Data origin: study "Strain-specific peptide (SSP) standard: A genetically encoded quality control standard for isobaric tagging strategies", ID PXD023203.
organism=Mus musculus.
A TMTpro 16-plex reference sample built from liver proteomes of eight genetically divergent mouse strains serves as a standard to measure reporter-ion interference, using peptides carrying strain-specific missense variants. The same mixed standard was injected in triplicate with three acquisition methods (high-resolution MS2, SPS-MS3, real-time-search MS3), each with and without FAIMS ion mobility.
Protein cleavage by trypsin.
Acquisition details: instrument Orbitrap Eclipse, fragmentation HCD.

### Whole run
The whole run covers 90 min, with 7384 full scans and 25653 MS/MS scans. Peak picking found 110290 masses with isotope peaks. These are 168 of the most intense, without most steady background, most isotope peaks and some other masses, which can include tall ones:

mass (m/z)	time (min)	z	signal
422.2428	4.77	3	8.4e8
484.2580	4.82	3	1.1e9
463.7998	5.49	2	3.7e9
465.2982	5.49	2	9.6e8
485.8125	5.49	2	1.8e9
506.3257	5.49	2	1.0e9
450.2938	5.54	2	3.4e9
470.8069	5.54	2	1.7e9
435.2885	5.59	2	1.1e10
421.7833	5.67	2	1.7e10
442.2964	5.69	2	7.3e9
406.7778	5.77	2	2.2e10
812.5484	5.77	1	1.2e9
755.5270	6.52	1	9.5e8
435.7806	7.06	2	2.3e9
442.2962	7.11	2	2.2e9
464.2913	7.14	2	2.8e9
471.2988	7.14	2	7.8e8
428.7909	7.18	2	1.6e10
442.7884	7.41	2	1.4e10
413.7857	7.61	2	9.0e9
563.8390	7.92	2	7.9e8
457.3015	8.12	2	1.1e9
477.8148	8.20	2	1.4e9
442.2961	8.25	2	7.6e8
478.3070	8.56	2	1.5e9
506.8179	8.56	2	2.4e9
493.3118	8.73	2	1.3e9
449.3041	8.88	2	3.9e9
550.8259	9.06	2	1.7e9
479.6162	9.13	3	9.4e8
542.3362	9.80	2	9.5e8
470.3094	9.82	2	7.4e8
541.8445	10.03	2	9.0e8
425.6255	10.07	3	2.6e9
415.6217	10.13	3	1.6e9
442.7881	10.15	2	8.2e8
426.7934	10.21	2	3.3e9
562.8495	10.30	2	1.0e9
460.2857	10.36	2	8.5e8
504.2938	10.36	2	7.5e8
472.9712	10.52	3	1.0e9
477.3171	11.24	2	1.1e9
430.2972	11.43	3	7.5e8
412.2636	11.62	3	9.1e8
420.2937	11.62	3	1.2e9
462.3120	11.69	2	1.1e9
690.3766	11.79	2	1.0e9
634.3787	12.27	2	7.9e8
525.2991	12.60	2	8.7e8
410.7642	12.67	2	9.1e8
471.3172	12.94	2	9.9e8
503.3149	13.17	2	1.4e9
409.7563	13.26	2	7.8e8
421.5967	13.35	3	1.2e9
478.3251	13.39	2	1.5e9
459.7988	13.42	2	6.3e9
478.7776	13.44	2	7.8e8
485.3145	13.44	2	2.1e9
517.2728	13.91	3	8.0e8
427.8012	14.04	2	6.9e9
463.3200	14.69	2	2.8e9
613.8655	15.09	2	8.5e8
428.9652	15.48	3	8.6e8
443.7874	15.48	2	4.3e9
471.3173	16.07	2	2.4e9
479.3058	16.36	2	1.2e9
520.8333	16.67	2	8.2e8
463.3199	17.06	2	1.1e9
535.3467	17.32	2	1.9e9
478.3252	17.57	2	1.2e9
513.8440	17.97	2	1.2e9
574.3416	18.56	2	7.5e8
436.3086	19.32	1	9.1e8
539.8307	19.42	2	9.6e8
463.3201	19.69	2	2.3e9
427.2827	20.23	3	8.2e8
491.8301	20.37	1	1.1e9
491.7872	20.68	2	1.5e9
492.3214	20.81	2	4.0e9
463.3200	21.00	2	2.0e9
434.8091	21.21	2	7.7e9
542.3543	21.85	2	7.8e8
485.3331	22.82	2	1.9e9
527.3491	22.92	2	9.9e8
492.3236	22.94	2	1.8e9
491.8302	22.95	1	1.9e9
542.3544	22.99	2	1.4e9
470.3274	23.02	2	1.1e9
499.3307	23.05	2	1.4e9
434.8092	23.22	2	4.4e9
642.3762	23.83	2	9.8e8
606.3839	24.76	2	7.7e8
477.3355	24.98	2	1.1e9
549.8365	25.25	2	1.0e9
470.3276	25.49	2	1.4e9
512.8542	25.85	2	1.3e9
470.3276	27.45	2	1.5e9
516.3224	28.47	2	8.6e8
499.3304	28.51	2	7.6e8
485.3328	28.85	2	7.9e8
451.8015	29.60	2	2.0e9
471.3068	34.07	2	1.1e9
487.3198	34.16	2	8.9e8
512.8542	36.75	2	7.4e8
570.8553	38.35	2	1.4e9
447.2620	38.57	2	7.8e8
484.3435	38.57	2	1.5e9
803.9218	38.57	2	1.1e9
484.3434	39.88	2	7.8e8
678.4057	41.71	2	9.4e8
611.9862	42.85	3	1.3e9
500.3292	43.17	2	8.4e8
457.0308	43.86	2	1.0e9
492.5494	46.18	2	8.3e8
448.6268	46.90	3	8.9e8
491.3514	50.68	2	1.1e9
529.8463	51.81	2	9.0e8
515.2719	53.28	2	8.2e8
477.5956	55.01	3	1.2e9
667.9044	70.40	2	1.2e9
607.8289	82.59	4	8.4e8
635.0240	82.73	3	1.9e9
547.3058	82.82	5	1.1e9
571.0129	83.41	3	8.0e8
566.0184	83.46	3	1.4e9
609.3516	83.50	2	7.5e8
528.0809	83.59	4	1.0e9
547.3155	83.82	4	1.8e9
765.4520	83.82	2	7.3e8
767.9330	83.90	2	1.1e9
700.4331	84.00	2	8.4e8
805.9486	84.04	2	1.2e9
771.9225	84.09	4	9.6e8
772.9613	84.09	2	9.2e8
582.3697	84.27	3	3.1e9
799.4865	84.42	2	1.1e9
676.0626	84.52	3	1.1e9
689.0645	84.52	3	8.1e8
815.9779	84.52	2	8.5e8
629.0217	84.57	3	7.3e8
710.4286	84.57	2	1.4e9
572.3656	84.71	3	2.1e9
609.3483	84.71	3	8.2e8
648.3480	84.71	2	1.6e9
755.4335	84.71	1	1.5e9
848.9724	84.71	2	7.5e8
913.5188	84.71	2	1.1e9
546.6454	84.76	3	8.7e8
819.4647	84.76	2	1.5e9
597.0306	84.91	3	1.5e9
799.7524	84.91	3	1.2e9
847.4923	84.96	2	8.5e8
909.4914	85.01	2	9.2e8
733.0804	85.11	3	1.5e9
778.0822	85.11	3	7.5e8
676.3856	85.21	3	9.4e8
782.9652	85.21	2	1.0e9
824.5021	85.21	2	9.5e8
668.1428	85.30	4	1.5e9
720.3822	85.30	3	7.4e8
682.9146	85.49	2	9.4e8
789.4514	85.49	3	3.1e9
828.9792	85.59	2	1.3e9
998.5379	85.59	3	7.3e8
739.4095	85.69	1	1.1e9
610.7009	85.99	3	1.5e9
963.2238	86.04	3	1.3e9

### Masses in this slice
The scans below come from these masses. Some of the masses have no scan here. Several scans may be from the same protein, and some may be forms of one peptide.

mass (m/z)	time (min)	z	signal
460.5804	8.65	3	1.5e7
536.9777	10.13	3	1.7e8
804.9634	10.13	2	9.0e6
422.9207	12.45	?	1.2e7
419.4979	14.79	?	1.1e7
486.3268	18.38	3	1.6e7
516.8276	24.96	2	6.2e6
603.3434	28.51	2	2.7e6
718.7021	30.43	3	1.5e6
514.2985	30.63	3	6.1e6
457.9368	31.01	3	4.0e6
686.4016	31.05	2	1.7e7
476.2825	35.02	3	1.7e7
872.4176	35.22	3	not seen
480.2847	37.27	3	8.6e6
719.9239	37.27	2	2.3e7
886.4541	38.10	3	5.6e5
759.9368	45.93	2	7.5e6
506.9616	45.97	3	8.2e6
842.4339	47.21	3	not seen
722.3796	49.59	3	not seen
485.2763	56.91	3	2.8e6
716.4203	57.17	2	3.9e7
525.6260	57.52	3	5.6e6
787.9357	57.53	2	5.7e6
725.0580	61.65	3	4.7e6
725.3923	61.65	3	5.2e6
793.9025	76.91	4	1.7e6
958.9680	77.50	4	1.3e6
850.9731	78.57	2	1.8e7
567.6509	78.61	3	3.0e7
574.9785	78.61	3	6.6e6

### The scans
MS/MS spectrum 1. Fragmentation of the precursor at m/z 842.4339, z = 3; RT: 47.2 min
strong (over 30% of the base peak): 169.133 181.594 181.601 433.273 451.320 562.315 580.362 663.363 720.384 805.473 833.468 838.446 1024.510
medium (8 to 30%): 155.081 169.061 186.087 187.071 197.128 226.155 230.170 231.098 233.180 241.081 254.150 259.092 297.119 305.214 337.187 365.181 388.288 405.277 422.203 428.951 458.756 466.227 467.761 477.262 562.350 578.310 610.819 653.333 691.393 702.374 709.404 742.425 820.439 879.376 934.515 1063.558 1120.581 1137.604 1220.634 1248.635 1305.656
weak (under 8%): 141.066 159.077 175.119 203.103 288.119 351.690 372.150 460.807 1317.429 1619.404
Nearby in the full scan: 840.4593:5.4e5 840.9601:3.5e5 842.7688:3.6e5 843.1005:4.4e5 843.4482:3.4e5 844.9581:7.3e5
Ion assignments:
- 141.066: internal-TG-H2O
- 155.081: internal-GP
- 159.077: internal-TG
- 169.061: internal-EG-H2O
- 169.133: internal-PV-CO
- 186.087: internal-GQ
- 187.071: internal-EG
- 197.128: internal-PV
- 203.103: internal-ET-CO
- 231.098: internal-ET
- 241.081: internal-EE-H2O
- 254.150: internal-GPV
- 259.092: internal-EE
- 288.119: internal-ETG
- 305.214: cleaved tag
- 372.150: internal-EGQG
- 405.277: a1
- 433.273: b1
- 451.320: y1
- 562.315: b2
- 562.350: y2-H2O
- 580.362: y2
- 610.819: y8²⁺
- 663.363: b3
- 691.393: y3-H2O
- 702.374: b4-H2O
- 709.404: y3
- 720.384: b4
- 805.473: a5
- 820.439: y4-H2O
- 833.468: b5
- 838.446: y4
- 934.515: b6
- 1024.510: y6
- 1063.558: b7
- 1120.581: b8
- 1220.634: y8
- 1248.635: b9
- 1305.656: b10
Candidate: [TMTpro]-QETGITEGQGPVGEEEEK[TMTpro], 0.99

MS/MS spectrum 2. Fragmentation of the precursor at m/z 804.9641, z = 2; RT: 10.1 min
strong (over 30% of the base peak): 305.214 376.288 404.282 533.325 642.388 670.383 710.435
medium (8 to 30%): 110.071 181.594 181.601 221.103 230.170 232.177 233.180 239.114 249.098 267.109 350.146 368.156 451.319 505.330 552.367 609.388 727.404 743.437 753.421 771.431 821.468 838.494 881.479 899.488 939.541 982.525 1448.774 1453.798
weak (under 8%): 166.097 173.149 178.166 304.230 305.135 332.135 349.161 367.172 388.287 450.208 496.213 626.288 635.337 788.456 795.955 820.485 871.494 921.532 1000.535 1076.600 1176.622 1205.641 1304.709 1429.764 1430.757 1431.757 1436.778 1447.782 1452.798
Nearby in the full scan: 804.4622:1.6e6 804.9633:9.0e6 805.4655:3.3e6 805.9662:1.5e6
Ion assignments:
- 110.071: Imm-H
- 221.103: internal-HT-H2O
- 239.114: internal-HT
- 249.098: internal-EH-H2O
- 267.109: internal-EH
- 305.214: cleaved tag
- 349.161: internal-HTQ-H2O
- 350.146: internal-EHT-H2O
- 367.172: internal-HTQ
- 368.156: internal-EHT
- 376.288: a1
- 404.282: b1
- 451.319: y1
- 496.213: internal-EHTQ
- 505.330: a2
- 533.325: b2
- 552.367: y2
- 609.388: y3
- 642.388: a3
- 670.383: b3
- 710.435: y4
- 743.437: a4
- 753.421: b4-H2O
- 771.431: b4
- 795.955: precursor-H2O²⁺
- 820.485: y5-H2O
- 821.468: y5-NH3
- 838.494: y5
- 871.494: a5
- 881.479: b5-H2O
- 899.488: b5
- 921.532: y6-H2O
- 939.541: y6
- 982.525: b6-H2O
- 1000.535: b6
- 1076.600: y7
- 1205.641: y8
Candidate: [TMTpro]-VEHTQTGTK[TMTpro], 0.99

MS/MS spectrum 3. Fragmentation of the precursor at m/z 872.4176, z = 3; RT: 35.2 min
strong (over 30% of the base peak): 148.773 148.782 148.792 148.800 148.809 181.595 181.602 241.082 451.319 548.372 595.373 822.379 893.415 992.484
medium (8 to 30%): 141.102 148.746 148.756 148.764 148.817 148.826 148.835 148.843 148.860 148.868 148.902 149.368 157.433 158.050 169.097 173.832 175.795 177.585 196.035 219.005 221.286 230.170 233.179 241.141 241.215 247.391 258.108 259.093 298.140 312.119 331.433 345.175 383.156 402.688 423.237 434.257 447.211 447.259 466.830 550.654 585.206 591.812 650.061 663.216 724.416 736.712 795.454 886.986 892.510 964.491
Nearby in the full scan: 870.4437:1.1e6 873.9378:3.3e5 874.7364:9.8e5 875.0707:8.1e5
Ion assignments:
- 258.108: internal-AEG
- 298.140: internal-PAE
- 434.257: b1
- 451.319: y1
- 595.373: y3
- 724.416: y4
- 795.454: y5
- 822.379: b5
- 892.510: y6
- 893.415: b6
- 964.491: a7
- 992.484: b7
Candidate: [TMTpro]-EN[Deamidated]GTDAVQEEEESPAEGSK[TMTpro], 0.95

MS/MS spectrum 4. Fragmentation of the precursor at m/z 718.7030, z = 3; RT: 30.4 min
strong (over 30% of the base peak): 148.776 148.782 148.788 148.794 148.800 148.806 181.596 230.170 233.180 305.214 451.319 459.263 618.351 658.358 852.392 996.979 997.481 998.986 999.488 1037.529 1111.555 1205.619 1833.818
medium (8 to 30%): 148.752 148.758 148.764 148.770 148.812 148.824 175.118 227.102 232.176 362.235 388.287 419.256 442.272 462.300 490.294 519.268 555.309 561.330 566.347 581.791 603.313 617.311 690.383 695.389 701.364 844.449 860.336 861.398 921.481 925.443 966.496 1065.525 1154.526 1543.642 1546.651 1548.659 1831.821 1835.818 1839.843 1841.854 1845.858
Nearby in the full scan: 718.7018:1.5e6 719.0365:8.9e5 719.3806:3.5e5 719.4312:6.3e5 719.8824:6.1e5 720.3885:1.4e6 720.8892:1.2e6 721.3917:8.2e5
Ion assignments:
- 305.214: cleaved tag
- 362.235: b1
- 451.319: y1
- 462.300: a2
- 490.294: b2
- 561.330: b3
- 566.347: y2
- 618.351: b4
- 695.389: y3
- 921.481: y5
- 1037.529: a9
- 1065.525: b9
Candidate: [TMTpro]-GQAGPEGAAPAPEEDK[TMTpro] and a sodium ion in place of a proton (+21.982 Da), position not fixed by the fragments, 0.40; another sequence or form, 0.60

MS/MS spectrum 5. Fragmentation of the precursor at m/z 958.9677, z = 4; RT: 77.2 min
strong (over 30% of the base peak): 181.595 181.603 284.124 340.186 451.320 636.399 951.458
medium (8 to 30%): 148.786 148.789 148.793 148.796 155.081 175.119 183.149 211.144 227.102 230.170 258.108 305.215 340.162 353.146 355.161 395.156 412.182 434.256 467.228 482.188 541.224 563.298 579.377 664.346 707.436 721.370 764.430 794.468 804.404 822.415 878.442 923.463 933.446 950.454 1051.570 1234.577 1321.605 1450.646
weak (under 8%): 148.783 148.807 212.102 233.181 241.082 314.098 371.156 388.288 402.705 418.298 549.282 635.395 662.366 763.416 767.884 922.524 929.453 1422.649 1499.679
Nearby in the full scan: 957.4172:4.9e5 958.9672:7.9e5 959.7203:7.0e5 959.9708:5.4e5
Ion assignments:
- 155.081: internal-GP
- 183.149: internal-PL-CO
- 211.144: internal-PL
- 212.102: internal-GGP
- 227.102: internal-EP
- 258.108: internal-EQ
- 284.124: internal-PAD
- 305.215: cleaved tag
- 340.186: internal-EPL
- 355.161: internal-PEQ
- 371.156: internal-PADS
- 412.182: internal-GPEQ
- 434.256: b1
- 451.320: y1
- 563.298: b2
- 579.377: y2
- 636.399: y3
- 664.346: b3
- 707.436: y4
- 721.370: b4
- 767.884: y11²⁺
- 794.468: y5
- 804.404: b5-H2O
- 822.415: b5
- 922.524: y6
- 923.463: a6
- 933.446: b6-H2O
- 951.458: b6
- 1051.570: y7
- 1234.577: b9
- 1321.605: b10
- 1422.649: a11
- 1450.646: b11
Candidate: [TMTpro]-EETGTEPADSEPLELGGPGAGPEQEEQSAGQK[TMTpro], 0.99

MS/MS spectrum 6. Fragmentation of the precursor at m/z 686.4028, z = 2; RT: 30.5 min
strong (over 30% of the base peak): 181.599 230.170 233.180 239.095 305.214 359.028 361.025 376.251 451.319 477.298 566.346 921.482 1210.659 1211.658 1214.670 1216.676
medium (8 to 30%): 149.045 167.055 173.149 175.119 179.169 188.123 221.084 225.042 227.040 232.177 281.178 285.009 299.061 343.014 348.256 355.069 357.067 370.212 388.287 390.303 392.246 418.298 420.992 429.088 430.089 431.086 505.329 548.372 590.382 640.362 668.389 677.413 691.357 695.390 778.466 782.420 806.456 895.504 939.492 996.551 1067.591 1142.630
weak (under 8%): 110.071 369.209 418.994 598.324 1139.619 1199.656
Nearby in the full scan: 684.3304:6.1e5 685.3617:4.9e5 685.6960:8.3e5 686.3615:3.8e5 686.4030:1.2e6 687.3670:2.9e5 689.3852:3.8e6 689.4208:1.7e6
Ion assignments:
- 305.214: cleaved tag
- 348.256: a1
- 376.251: b1
- 451.319: y1
- 477.298: b2
- 566.346: y2
- 590.382: b3
- 677.413: b4
- 695.390: y3
- 778.466: a5
- 782.420: y4
- 806.456: b5
- 895.504: y5
- 921.482: b6
- 996.551: y6
Candidate: [TMTpro]-ATLSEDK[TMTpro], 0.99

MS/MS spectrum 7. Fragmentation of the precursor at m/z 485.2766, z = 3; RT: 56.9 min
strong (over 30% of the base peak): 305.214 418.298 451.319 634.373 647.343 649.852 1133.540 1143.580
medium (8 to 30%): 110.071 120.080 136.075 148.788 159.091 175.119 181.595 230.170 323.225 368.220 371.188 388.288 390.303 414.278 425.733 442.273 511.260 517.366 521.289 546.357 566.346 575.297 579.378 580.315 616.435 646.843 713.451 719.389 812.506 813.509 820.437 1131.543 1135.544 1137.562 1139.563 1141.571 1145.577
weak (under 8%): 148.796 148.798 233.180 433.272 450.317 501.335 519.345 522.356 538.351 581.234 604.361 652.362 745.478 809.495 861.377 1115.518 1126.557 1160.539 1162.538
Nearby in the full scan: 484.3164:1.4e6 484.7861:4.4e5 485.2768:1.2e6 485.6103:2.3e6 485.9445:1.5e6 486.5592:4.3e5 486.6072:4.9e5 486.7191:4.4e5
Ion assignments:
- 136.075: Imm-Y
- 305.214: cleaved tag
- 390.303: a1
- 418.298: b1
- 425.733: y4²⁺
- 451.319: y1
- 604.361: b3
- 713.451: y3
Candidate: [TMTpro]-IGEDYVK[TMTpro] and a sodium ion in place of a proton (+21.982 Da), position not fixed by the fragments, 0.90

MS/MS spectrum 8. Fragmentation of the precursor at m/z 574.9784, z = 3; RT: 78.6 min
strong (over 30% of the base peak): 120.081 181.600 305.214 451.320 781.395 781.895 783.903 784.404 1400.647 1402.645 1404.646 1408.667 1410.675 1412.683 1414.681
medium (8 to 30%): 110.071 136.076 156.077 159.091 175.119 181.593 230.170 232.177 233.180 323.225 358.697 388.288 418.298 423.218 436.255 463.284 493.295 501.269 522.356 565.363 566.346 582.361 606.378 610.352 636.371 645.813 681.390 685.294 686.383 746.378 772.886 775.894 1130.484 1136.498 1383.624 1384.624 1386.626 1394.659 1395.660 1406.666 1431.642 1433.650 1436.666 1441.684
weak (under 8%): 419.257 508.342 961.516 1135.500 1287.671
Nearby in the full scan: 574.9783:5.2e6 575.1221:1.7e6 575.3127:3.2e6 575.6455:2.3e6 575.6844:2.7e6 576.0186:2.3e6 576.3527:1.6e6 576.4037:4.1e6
Ion assignments:
- 305.214: cleaved tag
- 358.697: y4²⁺
- 423.218: y5²⁺
- 436.255: b1
- 451.320: y1
- 508.342: y2
- 565.363: y3
- 636.371: b3
- 1287.671: y9
Candidate: [TMTpro]-MSLIEEEGGK[TMTpro] with a sodium ion in place of a proton (+21.982 Da) (unlocalised), 0.40; another sequence or form, 0.60

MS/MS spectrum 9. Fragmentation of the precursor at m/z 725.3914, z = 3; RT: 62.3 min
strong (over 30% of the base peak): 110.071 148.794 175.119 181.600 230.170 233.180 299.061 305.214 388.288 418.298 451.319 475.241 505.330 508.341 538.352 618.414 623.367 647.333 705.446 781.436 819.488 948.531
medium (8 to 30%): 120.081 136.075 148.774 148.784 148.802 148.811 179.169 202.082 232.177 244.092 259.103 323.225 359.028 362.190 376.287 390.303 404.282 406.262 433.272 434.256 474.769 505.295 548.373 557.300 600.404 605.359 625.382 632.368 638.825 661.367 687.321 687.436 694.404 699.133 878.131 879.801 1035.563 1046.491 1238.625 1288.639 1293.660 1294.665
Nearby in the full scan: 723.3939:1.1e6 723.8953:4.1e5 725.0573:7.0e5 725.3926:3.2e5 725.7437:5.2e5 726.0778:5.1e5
Ion assignments:
- 244.092: internal-AN[Deamidated]G
- 259.103: internal-SNG
- 305.214: cleaved tag
- 390.303: a1
- 418.298: b1
- 451.319: y1
- 505.330: b2
- 508.341: y2
- 600.404: b3-H2O
- 605.359: y3-H2O
- 618.414: b3
- 623.367: y3
- 687.436: b4-H2O
- 694.404: y4
- 705.446: b4
- 781.436: y5
- 819.488: b5
- 948.531: b6
- 1035.563: b7
- 1293.660: b10
- 1294.665: b10 13C
Candidate: [TMTpro]-ISLSNESSNGVSAN[Deamidated]GK[TMTpro] selected as M+1, 0.90

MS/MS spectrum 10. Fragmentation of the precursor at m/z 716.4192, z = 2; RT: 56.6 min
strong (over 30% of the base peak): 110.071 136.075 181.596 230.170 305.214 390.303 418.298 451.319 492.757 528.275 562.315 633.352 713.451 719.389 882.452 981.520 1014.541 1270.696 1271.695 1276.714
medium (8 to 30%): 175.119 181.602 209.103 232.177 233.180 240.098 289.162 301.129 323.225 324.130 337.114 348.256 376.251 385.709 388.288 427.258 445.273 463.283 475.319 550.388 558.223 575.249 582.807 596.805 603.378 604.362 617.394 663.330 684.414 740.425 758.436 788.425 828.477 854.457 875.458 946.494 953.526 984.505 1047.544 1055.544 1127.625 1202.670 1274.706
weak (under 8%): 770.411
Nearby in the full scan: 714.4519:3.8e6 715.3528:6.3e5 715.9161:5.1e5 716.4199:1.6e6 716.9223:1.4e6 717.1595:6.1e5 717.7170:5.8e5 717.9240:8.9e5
Relative to scan 7, the neutral mass is about 21.98 Da lighter. The peaks in common include scan 7's b1, b3, y1 and y3.
Ion assignments:
- 136.075: Imm-Y
- 305.214: cleaved tag
- 390.303: a1
- 418.298: b1
- 451.319: y1
- 475.319: b2
- 550.388: y2
- 604.362: b3
- 713.451: y3
- 719.389: b4
- 828.477: y4
- 854.457: a5
- 882.452: b5
- 953.526: a6
- 981.520: b6
- 1014.541: y6
Candidate: [TMTpro]-IGEDYVK[TMTpro], 0.99

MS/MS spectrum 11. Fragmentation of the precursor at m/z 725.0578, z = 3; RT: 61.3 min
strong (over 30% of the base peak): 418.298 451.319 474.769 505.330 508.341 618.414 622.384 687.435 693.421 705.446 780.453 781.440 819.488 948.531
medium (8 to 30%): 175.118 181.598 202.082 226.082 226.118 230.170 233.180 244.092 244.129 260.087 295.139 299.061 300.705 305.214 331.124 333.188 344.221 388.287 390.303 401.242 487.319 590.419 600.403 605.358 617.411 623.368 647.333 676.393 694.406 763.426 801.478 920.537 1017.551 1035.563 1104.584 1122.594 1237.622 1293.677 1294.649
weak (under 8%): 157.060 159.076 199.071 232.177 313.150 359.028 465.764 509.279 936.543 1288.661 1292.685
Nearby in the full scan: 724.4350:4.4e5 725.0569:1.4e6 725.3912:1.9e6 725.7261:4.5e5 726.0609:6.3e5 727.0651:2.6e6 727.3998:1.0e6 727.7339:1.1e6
Ion assignments:
- 159.076: internal-SA
- 202.082: internal-SN
- 226.082: internal-NE-H2O
- 226.118: internal-GVS-H2O
- 244.092: internal-NE
- 244.129: internal-GVS
- 260.087: internal-SN[Deamidated]G
- 305.214: cleaved tag
- 331.124: internal-SNE
- 390.303: a1
- 418.298: b1
- 451.319: y1
- 487.319: b2-H2O
- 505.330: b2
- 508.341: y2
- 590.419: a3
- 600.403: b3-H2O
- 605.358: y3-NH3
- 618.414: b3
- 622.384: y3
- 676.393: y4-NH3
- 687.435: b4-H2O
- 693.421: y4
- 705.446: b4
- 763.426: y5-NH3
- 780.453: y5
- 801.478: b5-H2O
- 819.488: b5
- 920.537: a6
- 936.543: y7
- 948.531: b6
- 1017.551: b7-H2O
- 1035.563: b7
- 1104.584: b8-H2O
- 1122.594: b8
- 1237.622: b9
- 1294.649: b10
Candidate: [TMTpro]-ISLSNESSN[Deamidated]GVSANGK[TMTpro], 0.90

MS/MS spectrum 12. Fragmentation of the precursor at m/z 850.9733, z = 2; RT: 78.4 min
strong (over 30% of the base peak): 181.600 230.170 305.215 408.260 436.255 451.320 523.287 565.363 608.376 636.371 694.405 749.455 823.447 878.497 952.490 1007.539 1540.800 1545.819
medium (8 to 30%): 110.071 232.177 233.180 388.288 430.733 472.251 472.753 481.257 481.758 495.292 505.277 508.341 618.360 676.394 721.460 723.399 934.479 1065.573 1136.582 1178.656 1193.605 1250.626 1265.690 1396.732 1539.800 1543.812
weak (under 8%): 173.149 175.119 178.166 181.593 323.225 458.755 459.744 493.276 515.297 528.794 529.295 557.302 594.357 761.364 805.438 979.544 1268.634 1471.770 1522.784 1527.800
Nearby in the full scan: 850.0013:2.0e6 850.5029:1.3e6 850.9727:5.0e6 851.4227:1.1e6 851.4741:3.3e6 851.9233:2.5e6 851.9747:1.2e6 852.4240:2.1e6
Ion assignments:
- 305.215: cleaved tag
- 408.260: a1
- 436.255: b1
- 451.320: y1
- 495.292: a2
- 505.277: b2-H2O
- 508.341: y2
- 523.287: b2
- 565.363: y3
- 608.376: a3
- 618.360: b3-H2O
- 636.371: b3
- 676.394: y4-H2O
- 694.405: y4
- 721.460: a4
- 749.455: b4
- 805.438: y5-H2O
- 823.447: y5
- 878.497: b5
- 934.479: y6-H2O
- 952.490: y6
- 979.544: a6
- 1007.539: b6
- 1065.573: y7
- 1136.582: b7
- 1178.656: y8
- 1193.605: b8
- 1250.626: b9
- 1265.690: y9
Candidate: [TMTpro]-MSLIEEEGGK[TMTpro], 0.99

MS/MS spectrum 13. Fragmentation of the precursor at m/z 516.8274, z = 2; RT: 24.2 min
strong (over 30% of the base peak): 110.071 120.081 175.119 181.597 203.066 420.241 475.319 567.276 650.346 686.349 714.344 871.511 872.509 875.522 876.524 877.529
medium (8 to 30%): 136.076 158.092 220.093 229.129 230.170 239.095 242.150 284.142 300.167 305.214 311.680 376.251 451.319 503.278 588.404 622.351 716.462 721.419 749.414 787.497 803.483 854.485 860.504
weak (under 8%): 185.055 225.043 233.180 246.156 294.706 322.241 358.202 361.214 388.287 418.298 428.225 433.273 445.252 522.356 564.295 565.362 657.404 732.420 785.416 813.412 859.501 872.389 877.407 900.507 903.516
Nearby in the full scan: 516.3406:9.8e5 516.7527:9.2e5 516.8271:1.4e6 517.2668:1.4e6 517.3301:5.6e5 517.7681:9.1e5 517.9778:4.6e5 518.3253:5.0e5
Ion assignments:
- 158.092: y1-NH3
- 175.119: y1
- 229.129: y2-NH3
- 246.156: y2
- 300.167: y3-NH3
- 305.214: cleaved tag
- 376.251: b1
- 428.225: y4-NH3
- 445.252: y4
- 475.319: b2
- 588.404: b3
- 657.404: y6
- 716.462: b4
- 787.497: b5
Candidate: [TMTpro]-AVLQAAR, 0.98

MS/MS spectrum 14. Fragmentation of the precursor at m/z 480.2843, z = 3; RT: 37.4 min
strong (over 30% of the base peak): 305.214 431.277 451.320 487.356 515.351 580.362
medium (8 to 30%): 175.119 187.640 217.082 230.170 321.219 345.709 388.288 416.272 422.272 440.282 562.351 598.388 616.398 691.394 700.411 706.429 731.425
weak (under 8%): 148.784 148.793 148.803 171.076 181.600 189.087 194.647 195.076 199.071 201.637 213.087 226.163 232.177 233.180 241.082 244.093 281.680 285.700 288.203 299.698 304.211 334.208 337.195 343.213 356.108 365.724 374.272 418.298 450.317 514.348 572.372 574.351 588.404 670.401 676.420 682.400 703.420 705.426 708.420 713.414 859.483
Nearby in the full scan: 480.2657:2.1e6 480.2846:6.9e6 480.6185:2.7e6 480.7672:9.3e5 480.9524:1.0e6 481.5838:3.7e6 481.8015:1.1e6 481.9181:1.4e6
Ion assignments:
- 189.087: internal-TD-CO
- 199.071: internal-TD-H2O
- 217.082: internal-TD
- 226.163: y1²⁺
- 244.093: internal-DQ
- 281.680: y2-H2O²⁺
- 305.214: cleaved tag
- 345.709: y3-H2O²⁺
- 374.272: a1
- 451.320: y1
- 487.356: a2
- 515.351: b2
- 562.351: y2-H2O
- 580.362: y2
- 588.404: a3
- 598.388: b3-H2O
- 616.398: b3
- 691.394: y3-NH3
- 708.420: y3
- 713.414: b4-H2O
- 731.425: b4
- 859.483: b5
Candidate: [TMTpro]-PLTDQEK[TMTpro], 0.98

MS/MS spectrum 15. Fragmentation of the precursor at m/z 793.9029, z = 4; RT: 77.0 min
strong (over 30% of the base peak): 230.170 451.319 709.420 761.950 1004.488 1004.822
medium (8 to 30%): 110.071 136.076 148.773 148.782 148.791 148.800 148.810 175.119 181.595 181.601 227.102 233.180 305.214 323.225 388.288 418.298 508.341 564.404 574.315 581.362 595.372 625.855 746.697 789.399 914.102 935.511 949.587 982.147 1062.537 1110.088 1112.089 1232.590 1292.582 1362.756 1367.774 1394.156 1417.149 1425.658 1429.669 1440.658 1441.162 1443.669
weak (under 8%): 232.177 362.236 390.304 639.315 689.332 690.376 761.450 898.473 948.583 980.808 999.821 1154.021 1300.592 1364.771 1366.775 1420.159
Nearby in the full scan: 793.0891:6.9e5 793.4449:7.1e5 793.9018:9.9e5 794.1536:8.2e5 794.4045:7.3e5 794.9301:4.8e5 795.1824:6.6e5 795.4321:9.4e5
Ion assignments:
- 136.076: Imm-Y
- 305.214: cleaved tag
- 390.304: a1
- 418.298: b1
- 451.319: y1
- 508.341: y2
- 581.362: b2
- 595.372: y3
- 625.855: y8²⁺
- 690.376: y9²⁺
- 709.420: b3
- 746.697: y16³⁺
- 789.399: precursor-H2O⁴⁺
- 898.473: y13²⁺
- 935.511: b5
- 1232.590: y18²⁺
Candidate: [TMTpro]-LYQPEYQEVSTEEQREEISGK[TMTpro] with a sodium ion in place of a proton (+21.982 Da) (unlocalised), 0.90

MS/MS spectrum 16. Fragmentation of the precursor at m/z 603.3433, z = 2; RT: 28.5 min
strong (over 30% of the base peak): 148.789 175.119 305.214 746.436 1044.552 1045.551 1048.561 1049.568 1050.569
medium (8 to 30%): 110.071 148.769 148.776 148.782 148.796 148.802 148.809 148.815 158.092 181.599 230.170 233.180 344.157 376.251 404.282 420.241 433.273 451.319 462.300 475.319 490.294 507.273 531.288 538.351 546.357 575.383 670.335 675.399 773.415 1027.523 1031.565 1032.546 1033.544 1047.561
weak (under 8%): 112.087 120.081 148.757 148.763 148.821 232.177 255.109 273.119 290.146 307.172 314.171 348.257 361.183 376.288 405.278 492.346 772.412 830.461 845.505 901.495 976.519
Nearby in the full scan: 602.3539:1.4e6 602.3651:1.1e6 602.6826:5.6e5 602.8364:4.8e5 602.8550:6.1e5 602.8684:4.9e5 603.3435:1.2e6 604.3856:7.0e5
Ion assignments:
- 112.087: Imm-R-NH3
- 158.092: y1-NH3
- 175.119: y1
- 273.119: y2-NH3
- 290.146: y2
- 305.214: cleaved tag
- 314.171: internal-LEA
- 344.157: y3-NH3
- 361.183: y3
- 405.278: a1
- 433.273: b1
- 531.288: y5
- 546.357: b2
- 675.399: b3
- 746.436: b4
- 773.415: y7
- 845.505: b5
- 1031.565: b7
Candidate: [TMTpro]-QLEAVADR, 0.99

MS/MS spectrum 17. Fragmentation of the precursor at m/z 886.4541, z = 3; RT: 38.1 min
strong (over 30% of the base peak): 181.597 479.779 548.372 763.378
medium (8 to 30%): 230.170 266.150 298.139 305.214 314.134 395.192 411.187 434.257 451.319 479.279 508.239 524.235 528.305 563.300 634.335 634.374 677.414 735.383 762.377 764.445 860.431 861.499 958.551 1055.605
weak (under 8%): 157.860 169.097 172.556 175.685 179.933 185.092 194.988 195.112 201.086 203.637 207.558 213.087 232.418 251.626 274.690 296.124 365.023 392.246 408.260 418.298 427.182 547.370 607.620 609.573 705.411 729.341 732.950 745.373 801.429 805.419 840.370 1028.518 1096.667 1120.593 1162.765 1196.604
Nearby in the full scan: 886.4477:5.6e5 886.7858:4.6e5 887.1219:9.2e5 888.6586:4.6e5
Ion assignments:
- 169.097: internal-PA
- 185.092: internal-PS
- 195.112: internal-PP
- 201.086: internal-EA
- 266.150: internal-PPA
- 274.690: y2²⁺
- 296.124: internal-PSE-H2O
- 298.139: internal-AEP
- 305.214: cleaved tag
- 314.134: internal-PSE
- 395.192: internal-AEPP
- 411.187: internal-PPSE
- 427.182: internal-EAEP
- 434.257: b1
- 451.319: y1
- 479.779: y6²⁺
- 508.239: internal-PPPSE
- 524.235: internal-PPAEE
- 528.305: y7²⁺
- 548.372: y2
- 563.300: b2
- 634.335: b3
- 677.414: y3
- 735.383: a4
- 745.373: b4-H2O
- 763.378: b4
- 764.445: y4
- 860.431: b5
- 861.499: y5
- 958.551: y6
- 1028.518: b7
- 1055.605: y7
Candidate: [TMTpro]-EEAEPPAEETSQPPPSEPK[TMTpro], 0.99

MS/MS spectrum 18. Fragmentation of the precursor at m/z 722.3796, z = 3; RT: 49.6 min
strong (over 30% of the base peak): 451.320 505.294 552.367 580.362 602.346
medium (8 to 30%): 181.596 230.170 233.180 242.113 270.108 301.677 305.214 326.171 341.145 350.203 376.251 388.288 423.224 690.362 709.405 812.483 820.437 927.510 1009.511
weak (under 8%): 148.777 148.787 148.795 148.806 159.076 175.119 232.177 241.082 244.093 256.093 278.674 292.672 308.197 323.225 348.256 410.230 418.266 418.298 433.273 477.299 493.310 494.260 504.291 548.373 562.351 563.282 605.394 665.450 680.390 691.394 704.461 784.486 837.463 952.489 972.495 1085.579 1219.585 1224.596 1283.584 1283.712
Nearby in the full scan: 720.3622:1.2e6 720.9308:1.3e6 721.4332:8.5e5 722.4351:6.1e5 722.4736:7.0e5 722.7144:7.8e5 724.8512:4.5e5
Ion assignments:
- 159.076: internal-AS
- 244.093: internal-DQ
- 305.214: cleaved tag
- 308.197: internal-PPL
- 326.171: internal-PLN[Deamidated]
- 348.256: a1
- 376.251: b1
- 410.230: y4-H2O²⁺
- 423.224: internal-PPLN[Deamidated]
- 451.320: y1
- 477.299: a2
- 494.260: internal-PPLN[Deamidated]A
- 505.294: b2
- 562.351: y2-H2O
- 580.362: y2
- 602.346: b3
- 691.394: y3-H2O
- 709.405: y3
- 784.486: a5
- 812.483: b5
- 820.437: y4-NH3
- 837.463: y4
- 927.510: b6
- 952.489: y5
- 1009.511: y6
- 1085.579: b8
Candidate: [TMTpro]-AEPPLN[Deamidated]ASAGDQEEK[TMTpro], 0.99

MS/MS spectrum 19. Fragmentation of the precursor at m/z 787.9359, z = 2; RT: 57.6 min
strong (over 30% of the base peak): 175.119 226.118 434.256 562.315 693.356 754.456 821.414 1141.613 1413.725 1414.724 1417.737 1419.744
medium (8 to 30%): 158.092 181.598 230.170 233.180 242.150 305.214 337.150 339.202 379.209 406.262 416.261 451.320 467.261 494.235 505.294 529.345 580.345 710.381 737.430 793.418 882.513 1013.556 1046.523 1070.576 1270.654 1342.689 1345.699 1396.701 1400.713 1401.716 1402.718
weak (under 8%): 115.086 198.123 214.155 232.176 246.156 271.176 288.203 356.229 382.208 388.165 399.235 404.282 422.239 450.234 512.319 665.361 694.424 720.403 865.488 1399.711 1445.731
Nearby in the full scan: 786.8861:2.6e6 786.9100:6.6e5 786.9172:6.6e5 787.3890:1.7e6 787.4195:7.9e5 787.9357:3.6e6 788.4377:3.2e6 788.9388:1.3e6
Ion assignments:
- 158.092: y1-NH3
- 175.119: y1
- 198.123: internal-QP-CO
- 214.155: internal-QL-CO
- 226.118: internal-QP
- 242.150: internal-QL
- 271.176: y2-NH3
- 288.203: y2
- 305.214: cleaved tag
- 339.202: internal-PQL
- 388.165: internal-AGMQ
- 399.235: y3-NH3
- 406.262: a1
- 416.261: y3
- 434.256: b1
- 467.261: internal-QPQL
- 505.294: b2
- 512.319: y4-NH3
- 529.345: y4
- 562.315: b3
- 580.345: internal-PQLQI
- 665.361: a4
- 693.356: b4
- 737.430: y6-NH3
- 754.456: y6
- 793.418: a5
- 821.414: b5
- 865.488: y7-NH3
- 882.513: y7
- 1013.556: y8
- 1046.523: b7
- 1070.576: y9
- 1141.613: y10
Candidate: [TMTpro]-EAGMQPQLQIR, 0.99

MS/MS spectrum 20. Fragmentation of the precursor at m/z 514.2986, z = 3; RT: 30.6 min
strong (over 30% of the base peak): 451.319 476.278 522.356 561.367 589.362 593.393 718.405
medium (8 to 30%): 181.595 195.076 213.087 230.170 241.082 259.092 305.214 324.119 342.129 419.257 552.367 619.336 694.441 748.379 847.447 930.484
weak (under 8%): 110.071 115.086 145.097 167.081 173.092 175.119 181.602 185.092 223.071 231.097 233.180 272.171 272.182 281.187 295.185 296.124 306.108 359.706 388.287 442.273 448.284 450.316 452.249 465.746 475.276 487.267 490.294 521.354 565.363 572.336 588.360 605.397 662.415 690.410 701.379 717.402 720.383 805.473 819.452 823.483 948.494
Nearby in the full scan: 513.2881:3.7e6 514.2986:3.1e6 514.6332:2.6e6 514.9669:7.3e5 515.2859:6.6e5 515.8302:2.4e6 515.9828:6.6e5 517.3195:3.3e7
Ion assignments:
- 145.097: internal-TA-CO
- 173.092: internal-TA
- 213.087: internal-ET-H2O
- 231.097: internal-ET
- 241.082: internal-EE-H2O
- 259.092: internal-EE
- 305.214: cleaved tag
- 419.257: b1
- 448.284: a2
- 451.319: y1
- 476.278: b2
- 522.356: y2
- 561.367: a3
- 572.336: b3-NH3
- 589.362: b3
- 593.393: y3
- 690.410: a4
- 694.441: y4
- 701.379: b4-NH3
- 718.405: b4
- 805.473: y5-H2O
- 819.452: a5
- 823.483: y5
- 847.447: b5
- 930.484: b6-H2O
- 948.494: b6
Candidate: [TMTpro]-NGIEETAAK[TMTpro], 0.99

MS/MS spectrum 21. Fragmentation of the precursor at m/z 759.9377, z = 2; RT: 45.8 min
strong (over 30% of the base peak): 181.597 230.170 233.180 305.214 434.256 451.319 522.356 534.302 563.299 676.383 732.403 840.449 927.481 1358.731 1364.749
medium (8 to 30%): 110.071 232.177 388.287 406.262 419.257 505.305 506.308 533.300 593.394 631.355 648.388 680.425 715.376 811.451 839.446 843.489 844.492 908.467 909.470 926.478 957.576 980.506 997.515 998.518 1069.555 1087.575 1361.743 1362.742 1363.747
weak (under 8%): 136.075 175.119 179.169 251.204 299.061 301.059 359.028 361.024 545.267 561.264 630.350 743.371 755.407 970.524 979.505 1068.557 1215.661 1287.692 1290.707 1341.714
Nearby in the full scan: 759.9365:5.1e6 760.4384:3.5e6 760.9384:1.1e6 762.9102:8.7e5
Ion assignments:
- 136.075: Imm-Y
- 305.214: cleaved tag
- 406.262: a1
- 434.256: b1
- 451.319: y1
- 522.356: y2
- 534.302: y7-H2O²⁺
- 563.299: b2
- 593.394: y3
- 648.388: a3
- 676.383: b3
- 680.425: y4
- 811.451: a4
- 839.446: b4
- 843.489: y5
- 908.467: b5-H2O
- 926.478: b5
- 979.505: b6-H2O
- 997.515: b6
- 1068.557: b7
Candidate: [TMTpro]-EEIYSAAK[TMTpro], 0.99

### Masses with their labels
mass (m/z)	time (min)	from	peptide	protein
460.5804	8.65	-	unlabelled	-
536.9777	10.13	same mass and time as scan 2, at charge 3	[TMTpro]-VEHTQTGTK[TMTpro]	Pygl
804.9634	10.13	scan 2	[TMTpro]-VEHTQTGTK[TMTpro]	Pygl
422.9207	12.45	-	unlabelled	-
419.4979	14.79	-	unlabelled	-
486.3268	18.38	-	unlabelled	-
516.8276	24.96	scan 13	[TMTpro]-AVLQAAR	Hyou1 (or a close relative)
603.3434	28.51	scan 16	[TMTpro]-QLEAVADR	Coq6
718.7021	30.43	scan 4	[TMTpro]-GQAGPEGAAPAPEEDK[TMTpro], carrying a sodium ion in place of a proton (+21.982 Da) at an undetermined site (only a guess)	Hyou1, if the peptide is right
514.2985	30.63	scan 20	[TMTpro]-NGIEETAAK[TMTpro]	Hsd17b11
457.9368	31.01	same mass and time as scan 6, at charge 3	[TMTpro]-ATLSEDK[TMTpro]	Acad9
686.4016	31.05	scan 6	[TMTpro]-ATLSEDK[TMTpro]	Acad9
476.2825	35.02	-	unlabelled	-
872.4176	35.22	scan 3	[TMTpro]-EN[Deamidated]GTDAVQEEEESPAEGSK[TMTpro]	Hyou1
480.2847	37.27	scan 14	[TMTpro]-PLTDQEK[TMTpro]	Pygl
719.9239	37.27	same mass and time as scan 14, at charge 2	[TMTpro]-PLTDQEK[TMTpro]	Pygl
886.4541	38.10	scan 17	[TMTpro]-EEAEPPAEETSQPPPSEPK[TMTpro]	Hyou1
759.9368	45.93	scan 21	[TMTpro]-EEIYSAAK[TMTpro]	Hsd17b11
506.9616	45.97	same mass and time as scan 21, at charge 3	[TMTpro]-EEIYSAAK[TMTpro]	Hsd17b11
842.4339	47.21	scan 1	[TMTpro]-QETGITEGQGPVGEEEEK[TMTpro]	Denr
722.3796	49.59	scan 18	[TMTpro]-AEPPLN[Deamidated]ASAGDQEEK[TMTpro]	Hyou1
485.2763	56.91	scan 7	[TMTpro]-IGEDYVK[TMTpro] with a sodium ion in place of a proton (+21.982 Da); the site is not settled	Pygl
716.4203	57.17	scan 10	[TMTpro]-IGEDYVK[TMTpro]	Pygl
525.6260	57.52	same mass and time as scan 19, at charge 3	[TMTpro]-EAGMQPQLQIR	Hyou1
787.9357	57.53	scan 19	[TMTpro]-EAGMQPQLQIR	Hyou1
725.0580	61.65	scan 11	[TMTpro]-ISLSNESSN[Deamidated]GVSANGK[TMTpro]	Pygl
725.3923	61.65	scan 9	[TMTpro]-ISLSNESSNGVSAN[Deamidated]GK[TMTpro] selected as M+1	Pygl
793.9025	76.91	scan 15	[TMTpro]-LYQPEYQEVSTEEQREEISGK[TMTpro] + a sodium ion in place of a proton (+21.982 Da) (site open)	Hyou1
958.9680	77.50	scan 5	[TMTpro]-EETGTEPADSEPLELGGPGAGPEQEEQSAGQK[TMTpro]	Hyou1
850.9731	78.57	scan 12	[TMTpro]-MSLIEEEGGK[TMTpro]	Pygl
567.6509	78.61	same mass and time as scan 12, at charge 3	[TMTpro]-MSLIEEEGGK[TMTpro]	Pygl
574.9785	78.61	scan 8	[TMTpro]-MSLIEEEGGK[TMTpro] and a sodium ion in place of a proton (+21.982 Da), position not fixed by the fragments (only a guess)	Pygl, if the peptide is right

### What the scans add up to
- Scans 2, 7, 9, 10, 11, 12 and 14: 5 peptides of Glycogen phosphorylase, liver form (Pygl, Q9ET01). These scans cover residues 4-10, 207-215, 429-438, 508-514 and 835-850 of its 850 residues. Scan 8 may belong here too.
- Scans 3, 5, 13, 15, 17, 18 and 19: 7 peptides of Hypoxia up-regulated protein 1 (Hyou1, Q9JKR6). These scans cover residues 187-193, 252-262, 595-613, 624-642, 754-774, 926-940 and 960-991 of its 999 residues. 1 of the peptides could also come from a close relative. Scan 4 may belong here too.
- Scans 20 and 21: 2 peptides of Estradiol 17-beta-dehydrogenase 11 (Hsd17b11, Q9EQ06). These scans cover residues 71-79 and 98-105 of its 298 residues.